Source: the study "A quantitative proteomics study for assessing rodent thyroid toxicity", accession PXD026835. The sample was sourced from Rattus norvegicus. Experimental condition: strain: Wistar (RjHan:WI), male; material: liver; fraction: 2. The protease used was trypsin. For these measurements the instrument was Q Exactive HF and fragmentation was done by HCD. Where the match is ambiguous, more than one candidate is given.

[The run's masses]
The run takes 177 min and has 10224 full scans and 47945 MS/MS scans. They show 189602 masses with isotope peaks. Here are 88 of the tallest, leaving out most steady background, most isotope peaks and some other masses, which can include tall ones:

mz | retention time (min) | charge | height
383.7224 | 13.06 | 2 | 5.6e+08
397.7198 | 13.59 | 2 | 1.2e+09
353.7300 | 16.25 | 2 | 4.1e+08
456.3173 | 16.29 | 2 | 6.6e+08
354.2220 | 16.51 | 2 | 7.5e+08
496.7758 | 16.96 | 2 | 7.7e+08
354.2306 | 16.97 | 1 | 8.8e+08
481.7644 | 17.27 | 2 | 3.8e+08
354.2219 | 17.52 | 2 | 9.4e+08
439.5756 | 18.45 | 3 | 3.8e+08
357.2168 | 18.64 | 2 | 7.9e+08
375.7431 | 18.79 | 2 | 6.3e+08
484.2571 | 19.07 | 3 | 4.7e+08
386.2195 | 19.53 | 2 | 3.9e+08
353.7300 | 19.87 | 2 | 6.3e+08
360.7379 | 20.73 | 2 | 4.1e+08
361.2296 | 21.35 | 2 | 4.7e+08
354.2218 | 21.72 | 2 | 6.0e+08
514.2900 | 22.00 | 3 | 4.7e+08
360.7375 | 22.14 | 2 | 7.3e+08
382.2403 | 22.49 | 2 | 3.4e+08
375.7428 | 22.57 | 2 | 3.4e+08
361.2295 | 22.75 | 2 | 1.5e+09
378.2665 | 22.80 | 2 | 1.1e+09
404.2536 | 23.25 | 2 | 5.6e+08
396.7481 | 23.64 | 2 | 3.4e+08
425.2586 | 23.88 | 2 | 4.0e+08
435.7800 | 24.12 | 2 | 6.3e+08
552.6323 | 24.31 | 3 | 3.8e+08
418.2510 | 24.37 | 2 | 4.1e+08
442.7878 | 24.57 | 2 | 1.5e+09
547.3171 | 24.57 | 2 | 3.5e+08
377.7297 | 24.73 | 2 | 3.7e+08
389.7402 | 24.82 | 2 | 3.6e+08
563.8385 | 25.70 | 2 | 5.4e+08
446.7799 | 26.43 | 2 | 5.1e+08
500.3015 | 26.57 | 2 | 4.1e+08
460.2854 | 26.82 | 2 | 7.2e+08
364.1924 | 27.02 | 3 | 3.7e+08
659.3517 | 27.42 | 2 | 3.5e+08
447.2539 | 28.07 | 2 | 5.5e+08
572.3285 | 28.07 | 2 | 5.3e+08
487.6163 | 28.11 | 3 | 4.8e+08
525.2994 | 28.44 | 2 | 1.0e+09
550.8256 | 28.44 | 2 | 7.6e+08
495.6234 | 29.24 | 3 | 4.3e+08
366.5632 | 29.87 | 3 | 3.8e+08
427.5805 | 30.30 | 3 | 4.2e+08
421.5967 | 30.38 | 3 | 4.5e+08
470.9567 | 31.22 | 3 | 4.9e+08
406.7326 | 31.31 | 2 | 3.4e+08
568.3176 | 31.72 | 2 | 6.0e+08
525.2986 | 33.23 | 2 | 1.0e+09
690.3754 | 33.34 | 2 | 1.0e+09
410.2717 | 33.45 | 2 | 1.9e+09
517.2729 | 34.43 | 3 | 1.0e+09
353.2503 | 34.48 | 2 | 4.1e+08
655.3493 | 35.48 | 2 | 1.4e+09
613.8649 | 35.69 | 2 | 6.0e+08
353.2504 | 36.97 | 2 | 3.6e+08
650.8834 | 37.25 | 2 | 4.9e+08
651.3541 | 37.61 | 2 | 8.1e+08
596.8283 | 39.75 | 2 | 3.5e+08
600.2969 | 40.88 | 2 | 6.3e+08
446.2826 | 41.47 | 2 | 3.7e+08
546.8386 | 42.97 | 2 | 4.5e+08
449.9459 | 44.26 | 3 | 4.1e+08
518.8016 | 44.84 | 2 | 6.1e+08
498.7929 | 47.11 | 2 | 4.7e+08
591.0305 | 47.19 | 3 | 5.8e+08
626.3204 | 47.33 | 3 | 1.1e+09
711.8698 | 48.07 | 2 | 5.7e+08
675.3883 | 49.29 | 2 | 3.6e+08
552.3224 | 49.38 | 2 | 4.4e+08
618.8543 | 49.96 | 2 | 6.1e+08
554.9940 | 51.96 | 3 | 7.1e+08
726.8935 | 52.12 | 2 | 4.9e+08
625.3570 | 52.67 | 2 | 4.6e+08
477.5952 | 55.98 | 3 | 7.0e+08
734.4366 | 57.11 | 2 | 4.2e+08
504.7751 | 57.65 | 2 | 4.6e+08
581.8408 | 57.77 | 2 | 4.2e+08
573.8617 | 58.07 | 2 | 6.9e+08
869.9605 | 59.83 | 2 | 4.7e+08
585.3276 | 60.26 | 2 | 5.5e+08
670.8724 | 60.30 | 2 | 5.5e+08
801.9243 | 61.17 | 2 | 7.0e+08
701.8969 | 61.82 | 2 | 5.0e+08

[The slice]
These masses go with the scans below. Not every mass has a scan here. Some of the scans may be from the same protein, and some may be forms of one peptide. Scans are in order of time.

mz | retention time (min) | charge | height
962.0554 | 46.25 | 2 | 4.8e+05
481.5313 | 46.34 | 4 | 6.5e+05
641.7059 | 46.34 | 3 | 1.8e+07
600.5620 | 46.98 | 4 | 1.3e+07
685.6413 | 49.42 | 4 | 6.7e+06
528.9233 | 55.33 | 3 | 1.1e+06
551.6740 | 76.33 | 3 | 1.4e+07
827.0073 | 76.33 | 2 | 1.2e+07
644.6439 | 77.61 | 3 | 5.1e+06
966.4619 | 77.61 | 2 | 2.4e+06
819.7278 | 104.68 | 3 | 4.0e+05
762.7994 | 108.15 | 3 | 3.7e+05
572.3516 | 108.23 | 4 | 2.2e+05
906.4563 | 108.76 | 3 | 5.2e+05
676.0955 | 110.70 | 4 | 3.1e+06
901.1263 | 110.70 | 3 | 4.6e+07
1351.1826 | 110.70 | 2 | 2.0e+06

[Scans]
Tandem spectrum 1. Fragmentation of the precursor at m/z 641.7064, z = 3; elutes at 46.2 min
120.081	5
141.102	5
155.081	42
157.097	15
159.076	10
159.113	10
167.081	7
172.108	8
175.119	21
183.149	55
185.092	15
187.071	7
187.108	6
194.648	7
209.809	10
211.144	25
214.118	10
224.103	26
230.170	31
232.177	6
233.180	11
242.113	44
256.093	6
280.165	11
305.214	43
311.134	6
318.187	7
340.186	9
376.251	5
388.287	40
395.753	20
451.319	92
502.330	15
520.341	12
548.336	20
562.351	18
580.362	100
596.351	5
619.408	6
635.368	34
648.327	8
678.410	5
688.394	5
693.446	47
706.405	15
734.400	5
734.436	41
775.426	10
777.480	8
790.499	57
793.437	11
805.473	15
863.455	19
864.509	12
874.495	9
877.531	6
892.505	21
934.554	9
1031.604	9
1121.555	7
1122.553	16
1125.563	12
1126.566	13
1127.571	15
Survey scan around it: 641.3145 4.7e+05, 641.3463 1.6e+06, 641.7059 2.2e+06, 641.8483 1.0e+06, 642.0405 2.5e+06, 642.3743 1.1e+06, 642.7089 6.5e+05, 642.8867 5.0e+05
Peak assignments:
451.319	y1+ +K[TMTpro]
580.362	y2+ +E
693.446	y3+ +L
790.499	y4+ +P
395.753	y4++
877.531	y5+ +S
934.554	y6+ +G
1031.604	y7+ +P
187.108	b2+ +VS
619.408	b3+ +K[TMTpro]
734.436	b4+ +D
805.473	b5+ +A
892.505	b6+ +S
562.351	y2-H2O+
874.495	b6-H2O+
159.113	a2+
777.480	a5+
864.509	a6+
224.103	int(SPG-H2O)
242.113	int(SPG)
340.186	int(PLE)
635.368	int(SK[TMTpro]D)
706.405	int(SK[TMTpro]DA)
305.214	tag ion
Match: VSK[TMTpro]DASPGSPLEK[TMTpro]
P(correct): 0.99

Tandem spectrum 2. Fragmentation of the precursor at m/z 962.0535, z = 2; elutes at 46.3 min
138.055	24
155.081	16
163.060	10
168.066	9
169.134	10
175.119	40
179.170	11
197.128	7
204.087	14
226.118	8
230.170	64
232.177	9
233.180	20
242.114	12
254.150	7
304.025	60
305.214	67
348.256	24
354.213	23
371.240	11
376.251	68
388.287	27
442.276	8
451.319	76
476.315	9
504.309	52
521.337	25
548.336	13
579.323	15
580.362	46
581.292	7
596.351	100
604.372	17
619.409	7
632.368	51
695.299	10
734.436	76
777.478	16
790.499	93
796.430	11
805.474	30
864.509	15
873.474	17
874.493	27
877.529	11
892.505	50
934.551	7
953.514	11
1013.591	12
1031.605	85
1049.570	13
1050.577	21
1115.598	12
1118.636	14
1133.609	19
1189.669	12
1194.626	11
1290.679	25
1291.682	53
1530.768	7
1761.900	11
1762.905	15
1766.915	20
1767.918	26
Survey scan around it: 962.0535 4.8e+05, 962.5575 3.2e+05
The same neutral mass as scan 1, at another charge and at about the same time. Recurring here: that scan's b5+, b6+, y1+, y2+, y4+, y5+, y6+ and y7+.
Peak assignments:
451.319	y1+ +K[TMTpro]
580.362	y2+ +E
790.499	y4+ +PL
877.529	y5+ +S
934.551	y6+ +G
1031.605	y7+ +P
1118.636	y8+ +S
1189.669	y9+ +A
619.409	b3+ +VSK[TMTpro]
734.436	b4+ +D
805.474	b5+ +A
892.505	b6+ +S
1133.609	b9+ +PGS
1013.591	y7-H2O+
874.493	b6-H2O+
1115.598	b9-H2O+
777.478	a5+
864.509	a6+
242.114	int(SPG)
581.292	int(PGSPLE)
305.214	tag ion
Match: VSK[TMTpro]DASPGSPLEK[TMTpro]
P(correct): 0.99

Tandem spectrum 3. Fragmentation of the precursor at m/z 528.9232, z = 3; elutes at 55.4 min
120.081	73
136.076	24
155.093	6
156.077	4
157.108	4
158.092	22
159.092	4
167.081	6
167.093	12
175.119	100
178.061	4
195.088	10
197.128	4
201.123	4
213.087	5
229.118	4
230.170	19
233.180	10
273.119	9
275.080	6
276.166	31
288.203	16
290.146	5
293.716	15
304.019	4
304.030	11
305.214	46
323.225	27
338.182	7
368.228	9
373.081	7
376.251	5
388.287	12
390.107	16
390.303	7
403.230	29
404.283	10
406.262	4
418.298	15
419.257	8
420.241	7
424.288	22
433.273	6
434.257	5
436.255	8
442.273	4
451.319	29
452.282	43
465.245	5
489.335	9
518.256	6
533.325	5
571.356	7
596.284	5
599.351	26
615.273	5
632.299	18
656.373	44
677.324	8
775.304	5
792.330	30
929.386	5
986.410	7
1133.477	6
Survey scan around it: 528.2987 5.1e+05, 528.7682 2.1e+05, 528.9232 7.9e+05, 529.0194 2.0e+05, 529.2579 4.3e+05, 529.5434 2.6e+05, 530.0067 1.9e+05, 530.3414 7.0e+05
Peak assignments:
175.119	y1+ +R
290.146	y2+ +D
403.230	y3+ +L
518.256	y4+ +D
632.299	y5+ +N
792.330	y6+ +C[Carbamidomethyl]
929.386	y7+ +H
986.410	y8+ +G
1133.477	y9+ +F
452.282	b1+ +[TMTpro]-F
599.351	b2+ +F
656.373	b3+ +G
157.108	y1-H2O+
158.092	y1-NH3+
273.119	y2-NH3+
615.273	y5-NH3+
775.304	y6-NH3+
424.288	a1+
571.356	a2+
167.093	int(GH-CO)
195.088	int(GH)
201.123	int(DL-CO)
229.118	int(DL)
275.080	int(C[Carbamidomethyl]N)
390.107	int(C[Carbamidomethyl]ND)
120.081	immonium F
305.214	tag ion
Match: [TMTpro]-FFGHC[Carbamidomethyl]NDLDR
P(correct): 0.99

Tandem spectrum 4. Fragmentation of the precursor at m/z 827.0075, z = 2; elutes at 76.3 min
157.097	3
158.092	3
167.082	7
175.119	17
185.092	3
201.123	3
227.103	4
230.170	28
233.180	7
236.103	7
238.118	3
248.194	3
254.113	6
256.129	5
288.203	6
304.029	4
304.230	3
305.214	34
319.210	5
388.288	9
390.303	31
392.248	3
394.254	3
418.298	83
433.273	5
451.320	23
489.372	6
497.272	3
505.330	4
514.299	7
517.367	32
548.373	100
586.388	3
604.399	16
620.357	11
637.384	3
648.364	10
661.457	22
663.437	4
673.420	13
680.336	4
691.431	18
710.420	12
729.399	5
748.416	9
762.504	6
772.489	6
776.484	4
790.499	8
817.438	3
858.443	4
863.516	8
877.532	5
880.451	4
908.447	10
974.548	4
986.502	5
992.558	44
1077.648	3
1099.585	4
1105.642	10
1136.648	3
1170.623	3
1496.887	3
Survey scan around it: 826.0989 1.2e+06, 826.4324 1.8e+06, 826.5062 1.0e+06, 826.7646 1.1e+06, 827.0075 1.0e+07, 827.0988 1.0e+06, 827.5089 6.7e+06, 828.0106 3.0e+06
Peak assignments:
451.320	y1+ +K[TMTpro]
548.373	y2+ +P
661.457	y3+ +L
776.484	y4+ +D
863.516	y5+ +S
1136.648	y8+ +SSV
418.298	b1+ +[TMTpro]-L
517.367	b2+ +V
604.399	b3+ +S
691.431	b4+ +S
790.499	b5+ +V
877.532	b6+ +S
992.558	b7+ +D
1105.642	b8+ +L
586.388	b3-H2O+
673.420	b4-H2O+
772.489	b5-H2O+
974.548	b7-H2O+
390.303	a1+
489.372	a2+
663.437	a4+
762.504	a5+
1077.648	a8+
305.214	tag ion
Match: [TMTpro]-LVSSVSDLPK[TMTpro]
P(correct): 0.99

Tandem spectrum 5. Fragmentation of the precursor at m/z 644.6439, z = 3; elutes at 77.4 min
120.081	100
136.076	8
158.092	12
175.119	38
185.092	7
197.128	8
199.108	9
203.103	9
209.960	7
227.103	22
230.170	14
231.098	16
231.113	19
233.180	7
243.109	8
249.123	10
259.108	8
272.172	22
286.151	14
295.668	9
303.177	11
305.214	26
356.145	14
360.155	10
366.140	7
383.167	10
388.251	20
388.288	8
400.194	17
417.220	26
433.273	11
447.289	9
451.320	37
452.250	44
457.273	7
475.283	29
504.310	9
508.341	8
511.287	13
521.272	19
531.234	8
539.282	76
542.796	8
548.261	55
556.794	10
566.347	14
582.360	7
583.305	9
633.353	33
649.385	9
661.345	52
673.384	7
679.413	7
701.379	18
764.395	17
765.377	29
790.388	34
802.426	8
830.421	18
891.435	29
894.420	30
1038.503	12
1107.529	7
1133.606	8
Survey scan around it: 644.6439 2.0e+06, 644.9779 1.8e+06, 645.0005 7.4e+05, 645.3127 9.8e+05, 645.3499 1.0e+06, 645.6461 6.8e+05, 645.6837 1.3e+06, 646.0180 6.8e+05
Peak assignments:
175.119	y1+ +R
303.177	y2+ +Q
417.220	y3+ +N
548.261	y4+ +M
661.345	y5+ +I
790.388	y6+ +E
891.435	y7+ +T
1038.503	y8+ +F
452.250	b1+ +[TMTpro]-M[Oxidation]
539.282	b2+ +S
765.377	b4+ +PE
894.420	b5+ +E
158.092	y1-NH3+
286.151	y2-NH3+
400.194	y3-NH3+
531.234	y4-NH3+
475.283	b2-CH4SO+
521.272	b2-H2O+
701.379	b4-CH4SO+
830.421	b5-CH4SO+
511.287	a2+
185.092	int(SP)
199.108	int(PE-CO)
203.103	int(TE-CO)
227.103	int(PE)
231.098	int(TE)
231.113	int(FT-H2O)
243.109	int(NQ)
249.123	int(FT)
356.145	int(PEE)
120.081	immonium F
305.214	tag ion
Match: [TMTpro]-M[Oxidation]SPEEFTEIMNQR
P(correct): 0.99

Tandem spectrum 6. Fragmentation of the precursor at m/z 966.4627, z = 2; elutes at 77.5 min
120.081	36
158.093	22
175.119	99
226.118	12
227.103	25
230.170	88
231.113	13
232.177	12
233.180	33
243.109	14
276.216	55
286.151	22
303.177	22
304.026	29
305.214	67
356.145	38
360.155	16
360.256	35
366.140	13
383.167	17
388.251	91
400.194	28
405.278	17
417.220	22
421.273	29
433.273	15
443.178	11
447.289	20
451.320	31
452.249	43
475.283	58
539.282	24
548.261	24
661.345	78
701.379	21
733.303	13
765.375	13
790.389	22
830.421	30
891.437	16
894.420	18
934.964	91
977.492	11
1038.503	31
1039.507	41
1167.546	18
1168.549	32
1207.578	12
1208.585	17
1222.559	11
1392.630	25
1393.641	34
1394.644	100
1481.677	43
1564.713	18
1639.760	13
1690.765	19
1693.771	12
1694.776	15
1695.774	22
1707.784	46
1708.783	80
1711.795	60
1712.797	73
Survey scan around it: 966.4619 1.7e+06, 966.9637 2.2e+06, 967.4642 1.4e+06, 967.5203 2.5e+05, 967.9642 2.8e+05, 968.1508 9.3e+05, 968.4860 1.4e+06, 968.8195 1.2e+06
The same neutral mass as scan 5, at another charge and at about the same time. Shared peaks include scan 5's y1+, y2+, y3+, y4+, y5+, y6+, y7+ and y8+.
Peak assignments:
175.119	y1+ +R
303.177	y2+ +Q
417.220	y3+ +N
548.261	y4+ +M
661.345	y5+ +I
790.389	y6+ +E
891.437	y7+ +T
1038.503	y8+ +F
1167.546	y9+ +E
1393.641	y11+ +PE
452.249	b1+ +[TMTpro]-M[Oxidation]
539.282	b2+ +S
765.375	b4+ +PE
894.420	b5+ +E
158.093	y1-NH3+
286.151	y2-NH3+
400.194	y3-NH3+
475.283	b2-CH4SO+
701.379	b4-CH4SO+
830.421	b5-CH4SO+
977.492	b6-CH4SO+
1207.578	b8-CH4SO+
356.145	int(PEE)
443.178	int(SPEE)
733.303	int(PEEFTE)
120.081	immonium F
305.214	tag ion
1208.585	b8-CH4SO+ 13C
Match: [TMTpro]-M[Oxidation]SPEEFTEIMNQR
P(correct): 0.99

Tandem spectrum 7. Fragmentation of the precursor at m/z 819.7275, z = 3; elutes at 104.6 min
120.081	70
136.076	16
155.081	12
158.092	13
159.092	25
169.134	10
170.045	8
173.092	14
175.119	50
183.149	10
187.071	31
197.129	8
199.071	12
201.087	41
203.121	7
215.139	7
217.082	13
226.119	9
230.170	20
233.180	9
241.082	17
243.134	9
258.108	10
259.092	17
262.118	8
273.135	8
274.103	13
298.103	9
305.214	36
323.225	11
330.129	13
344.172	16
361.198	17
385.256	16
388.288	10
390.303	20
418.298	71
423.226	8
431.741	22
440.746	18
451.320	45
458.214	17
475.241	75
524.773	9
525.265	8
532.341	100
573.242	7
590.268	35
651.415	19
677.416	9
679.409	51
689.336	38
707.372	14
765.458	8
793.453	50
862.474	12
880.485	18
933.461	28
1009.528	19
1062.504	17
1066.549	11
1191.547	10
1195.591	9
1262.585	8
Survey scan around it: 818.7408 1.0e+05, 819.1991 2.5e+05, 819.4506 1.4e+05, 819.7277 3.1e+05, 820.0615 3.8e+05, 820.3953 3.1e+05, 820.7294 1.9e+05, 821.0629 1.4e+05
Peak assignments:
175.119	y1+ +R
361.198	y2+ +W
475.241	y3+ +N
590.268	y4+ +D
689.336	y5+ +V
933.461	y7+ +LM
1062.504	y8+ +E
1191.547	y9+ +E
1262.585	y10+ +A
418.298	b1+ +[TMTpro]-L
532.341	b2+ +N
679.409	b3+ +F
793.453	b4+ +N
880.485	b5+ +S
1009.528	b6+ +E
1066.549	b7+ +G
1195.591	b8+ +E
158.092	y1-NH3+
344.172	y2-NH3+
458.214	y3-NH3+
573.242	y4-NH3+
862.474	b5-H2O+
390.303	a1+
651.415	a3+
765.458	a4+
173.092	int(EA-CO)
187.071	int(EG)
199.071	int(SE-H2O)
201.087	int(EA)
215.139	int(EL-CO)
217.082	int(SE)
241.082	int(EE-H2O)
243.134	int(EL)
258.108	int(GEA)
259.092	int(EE)
262.118	int(NF)
274.103	int(SEG)
330.129	int(EAE)
120.081	immonium F
159.092	immonium W
305.214	tag ion
Match: [TMTpro]-LNFNSEGEAEELMVDNWR
P(correct): 0.99

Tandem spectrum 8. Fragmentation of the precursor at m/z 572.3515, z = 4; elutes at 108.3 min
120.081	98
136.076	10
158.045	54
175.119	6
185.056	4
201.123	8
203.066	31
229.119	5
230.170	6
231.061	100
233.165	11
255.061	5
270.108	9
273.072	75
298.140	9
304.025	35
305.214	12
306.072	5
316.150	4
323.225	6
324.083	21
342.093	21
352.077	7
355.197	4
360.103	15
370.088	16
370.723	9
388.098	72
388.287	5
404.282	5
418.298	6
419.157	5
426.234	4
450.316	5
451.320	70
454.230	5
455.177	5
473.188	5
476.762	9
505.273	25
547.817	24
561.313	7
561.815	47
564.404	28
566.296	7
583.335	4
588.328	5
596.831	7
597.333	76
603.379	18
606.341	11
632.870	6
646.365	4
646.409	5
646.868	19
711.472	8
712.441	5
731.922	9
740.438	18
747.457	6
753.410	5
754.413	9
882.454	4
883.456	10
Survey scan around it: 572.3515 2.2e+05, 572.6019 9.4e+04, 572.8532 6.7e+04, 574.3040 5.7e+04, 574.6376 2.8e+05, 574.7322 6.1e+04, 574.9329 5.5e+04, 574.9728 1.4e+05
Peak assignments:
451.320	y1+ +K[TMTpro]
564.404	y2+ +L
711.472	y3+ +F
603.379	b3+ +[TMTpro]-AVQ
740.438	b4+ +H
370.723	b4++
476.762	b6++ +PD
505.273	b7++ +G
561.815	b8++ +L
597.333	b9++ +A
646.868	b10++ +V
731.922	b12++ +LG
588.328	b9-H2O++
712.441	a4+
270.108	int(PDG)
454.230	int(PDGLA)
120.081	immonium F
305.214	tag ion
Match: [TMTpro]-AVQHPDGLAVLGIFLK[TMTpro]
P(correct): 0.99

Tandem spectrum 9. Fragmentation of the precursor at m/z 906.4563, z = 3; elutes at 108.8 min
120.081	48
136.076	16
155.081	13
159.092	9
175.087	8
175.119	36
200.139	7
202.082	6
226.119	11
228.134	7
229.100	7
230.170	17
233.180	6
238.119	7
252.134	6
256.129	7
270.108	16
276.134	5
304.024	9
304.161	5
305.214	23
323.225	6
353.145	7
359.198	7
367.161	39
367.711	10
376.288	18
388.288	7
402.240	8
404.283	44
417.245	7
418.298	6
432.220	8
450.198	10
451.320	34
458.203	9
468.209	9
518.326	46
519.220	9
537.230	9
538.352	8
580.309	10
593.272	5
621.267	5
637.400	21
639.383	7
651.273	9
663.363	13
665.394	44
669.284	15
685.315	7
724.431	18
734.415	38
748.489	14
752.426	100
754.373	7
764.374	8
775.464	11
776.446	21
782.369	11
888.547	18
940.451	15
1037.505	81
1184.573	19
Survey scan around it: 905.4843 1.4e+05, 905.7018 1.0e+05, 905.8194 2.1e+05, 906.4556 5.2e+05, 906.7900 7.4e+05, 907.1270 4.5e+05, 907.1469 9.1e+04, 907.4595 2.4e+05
Peak assignments:
175.119	y1+ +R
304.161	y2+ +E
417.245	y3+ +L
580.309	y4+ +Y
940.451	y7+ +GTW[Oxidation]
1037.505	y8+ +P
1184.573	y9+ +F
404.283	b1+ +[TMTpro]-V
518.326	b2+ +N
665.394	b3+ +F
752.426	b4+ +S
764.374	y5-H2O+
734.415	b4-H2O+
376.288	a1+
637.400	a3+
724.431	a4+
155.081	int(PG)
200.139	int(NL-CO)
202.082	int(SN)
228.134	int(NL)
238.119	int(PGT-H2O)
252.134	int(PPG)
256.129	int(PGT)
270.108	int(PGD)
367.161	int(PPGD)
458.203	int(PGTW[Oxidation])
468.209	int(PPGDT)
621.267	int(PGTW[Oxidation]Y)
120.081	immonium F
136.076	immonium Y
159.092	immonium W
305.214	tag ion
Match: [TMTpro]-VNFSPPGDTSNLFPGTW[Oxidation]YLER
P(correct): 0.75
Also possible: something unlisted (0.25)

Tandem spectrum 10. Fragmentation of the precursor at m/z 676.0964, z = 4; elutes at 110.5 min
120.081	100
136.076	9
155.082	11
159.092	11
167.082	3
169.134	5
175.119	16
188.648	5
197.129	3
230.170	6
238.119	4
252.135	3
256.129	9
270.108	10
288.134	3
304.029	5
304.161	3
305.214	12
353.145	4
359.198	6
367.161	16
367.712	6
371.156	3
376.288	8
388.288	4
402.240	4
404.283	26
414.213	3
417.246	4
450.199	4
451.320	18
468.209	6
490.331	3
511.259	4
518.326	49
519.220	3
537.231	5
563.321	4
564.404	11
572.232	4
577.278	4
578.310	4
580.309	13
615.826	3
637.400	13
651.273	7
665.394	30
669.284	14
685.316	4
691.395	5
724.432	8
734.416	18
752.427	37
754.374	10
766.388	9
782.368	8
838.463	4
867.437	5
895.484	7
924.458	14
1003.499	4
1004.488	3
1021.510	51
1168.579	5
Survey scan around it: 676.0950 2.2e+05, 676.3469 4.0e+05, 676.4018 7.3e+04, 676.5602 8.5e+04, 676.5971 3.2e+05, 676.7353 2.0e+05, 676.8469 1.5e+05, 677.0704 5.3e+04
Peak assignments:
175.119	y1+ +R
304.161	y2+ +E
417.246	y3+ +L
580.309	y4+ +Y
766.388	y5+ +W
867.437	y6+ +T
924.458	y7+ +G
1021.510	y8+ +P
511.259	y8++
1168.579	y9+ +F
404.283	b1+ +[TMTpro]-V
518.326	b2+ +N
665.394	b3+ +F
752.427	b4+ +S
1003.499	y8-H2O+
1004.488	y8-NH3+
734.416	b4-H2O+
376.288	a1+
490.331	a2+
637.400	a3+
724.432	a4+
155.082	int(PG)
238.119	int(PGT-H2O)
252.135	int(PPG)
256.129	int(PGT)
270.108	int(PGD)
288.134	int(TW)
367.161	int(PPGD)
371.156	int(PGDT)
468.209	int(PPGDT)
572.232	int(PGDTSN)
120.081	immonium F
136.076	immonium Y
159.092	immonium W
305.214	tag ion
Match: [TMTpro]-VNFSPPGDTSNLFPGTWYLER
P(correct): 0.99

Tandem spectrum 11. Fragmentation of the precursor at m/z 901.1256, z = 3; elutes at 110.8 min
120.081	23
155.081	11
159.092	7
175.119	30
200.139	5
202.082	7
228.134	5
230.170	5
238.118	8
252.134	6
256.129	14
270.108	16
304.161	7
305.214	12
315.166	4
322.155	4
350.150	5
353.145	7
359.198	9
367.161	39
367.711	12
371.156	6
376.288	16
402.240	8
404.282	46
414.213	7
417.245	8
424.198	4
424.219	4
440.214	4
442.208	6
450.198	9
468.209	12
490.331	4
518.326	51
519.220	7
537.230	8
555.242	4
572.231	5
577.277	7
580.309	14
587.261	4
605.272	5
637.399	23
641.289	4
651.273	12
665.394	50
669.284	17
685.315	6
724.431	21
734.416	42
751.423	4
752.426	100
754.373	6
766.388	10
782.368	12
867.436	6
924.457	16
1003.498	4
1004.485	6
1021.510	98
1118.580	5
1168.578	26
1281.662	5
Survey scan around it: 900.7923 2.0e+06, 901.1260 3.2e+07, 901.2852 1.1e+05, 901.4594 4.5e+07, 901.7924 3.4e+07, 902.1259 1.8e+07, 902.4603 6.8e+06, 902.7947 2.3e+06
Same neutral mass as scan 10, at another charge and at about the same time. Recurring here: scan 10's y2+, y3+, y4+, y5+, y6+, y7+, y8+ and y9+.
Peak assignments:
175.119	y1+ +R
304.161	y2+ +E
417.245	y3+ +L
580.309	y4+ +Y
766.388	y5+ +W
867.436	y6+ +T
924.457	y7+ +G
1021.510	y8+ +P
1168.578	y9+ +F
1281.662	y10+ +L
404.282	b1+ +[TMTpro]-V
518.326	b2+ +N
665.394	b3+ +F
752.426	b4+ +S
1118.580	b8+
1003.498	y8-H2O+
1004.485	y8-NH3+
734.416	b4-H2O+
376.288	a1+
490.331	a2+
637.399	a3+
724.431	a4+
155.081	int(PG)
200.139	int(NL-CO)
202.082	int(SN)
228.134	int(NL)
238.118	int(PGT-H2O)
252.134	int(PPG)
256.129	int(PGT)
270.108	int(PGD)
315.166	int(SNL)
322.155	int(WY-CO)
350.150	int(WY)
367.161	int(PPGD)
371.156	int(PGDT)
442.208	int(PGTW)
468.209	int(PPGDT)
555.242	int(PPGDTS)
572.231	int(PGDTSN)
605.272	int(PGTWY)
120.081	immonium F
159.092	immonium W
305.214	tag ion
Match: [TMTpro]-VNFSPPGDTSNLFPGTWYLER
P(correct): 0.99

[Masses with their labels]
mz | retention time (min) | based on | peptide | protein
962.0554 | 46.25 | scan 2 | VSK[TMTpro]DASPGSPLEK[TMTpro] | Hmgcs2
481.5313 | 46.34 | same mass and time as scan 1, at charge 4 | VSK[TMTpro]DASPGSPLEK[TMTpro] | Hmgcs2
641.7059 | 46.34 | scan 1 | VSK[TMTpro]DASPGSPLEK[TMTpro] | Hmgcs2
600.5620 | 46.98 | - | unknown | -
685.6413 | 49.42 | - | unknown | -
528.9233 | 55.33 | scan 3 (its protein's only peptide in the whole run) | [TMTpro]-FFGHC[Carbamidomethyl]NDLDR | Cmc2 (rests on one peptide)
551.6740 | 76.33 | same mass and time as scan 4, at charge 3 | [TMTpro]-LVSSVSDLPK[TMTpro] | Hmgcs2
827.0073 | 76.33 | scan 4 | [TMTpro]-LVSSVSDLPK[TMTpro] | Hmgcs2
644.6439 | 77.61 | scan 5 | [TMTpro]-M[Oxidation]SPEEFTEIMNQR | Hmgcs2
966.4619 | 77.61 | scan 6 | [TMTpro]-M[Oxidation]SPEEFTEIMNQR | Hmgcs2
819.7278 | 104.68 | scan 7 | [TMTpro]-LNFNSEGEAEELMVDNWR | Ca2
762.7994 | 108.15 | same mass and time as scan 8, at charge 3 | [TMTpro]-AVQHPDGLAVLGIFLK[TMTpro] | Ca2
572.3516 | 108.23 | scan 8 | [TMTpro]-AVQHPDGLAVLGIFLK[TMTpro] | Ca2
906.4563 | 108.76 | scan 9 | [TMTpro]-VNFSPPGDTSNLFPGTW[Oxidation]YLER (uncertain) | Hmgcs2, if the peptide is right
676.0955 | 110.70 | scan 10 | [TMTpro]-VNFSPPGDTSNLFPGTWYLER | Hmgcs2
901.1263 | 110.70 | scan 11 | [TMTpro]-VNFSPPGDTSNLFPGTWYLER | Hmgcs2
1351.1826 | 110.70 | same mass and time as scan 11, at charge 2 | [TMTpro]-VNFSPPGDTSNLFPGTWYLER | Hmgcs2

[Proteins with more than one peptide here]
- Scans 1, 2, 4, 5, 6, 10 and 11: 4 peptides of Hydroxymethylglutaryl-CoA synthase, mitochondrial (Hmgcs2, P22791). These scans cover residues 425-447, 455-467 and 474-494 of its 508 residues. Scan 9 may belong here too.
- Scans 7 and 8: 2 peptides of Carbonic anhydrase 2 (Ca2, P27139). These scans cover residues 133-148 and 228-245 of its 260 residues.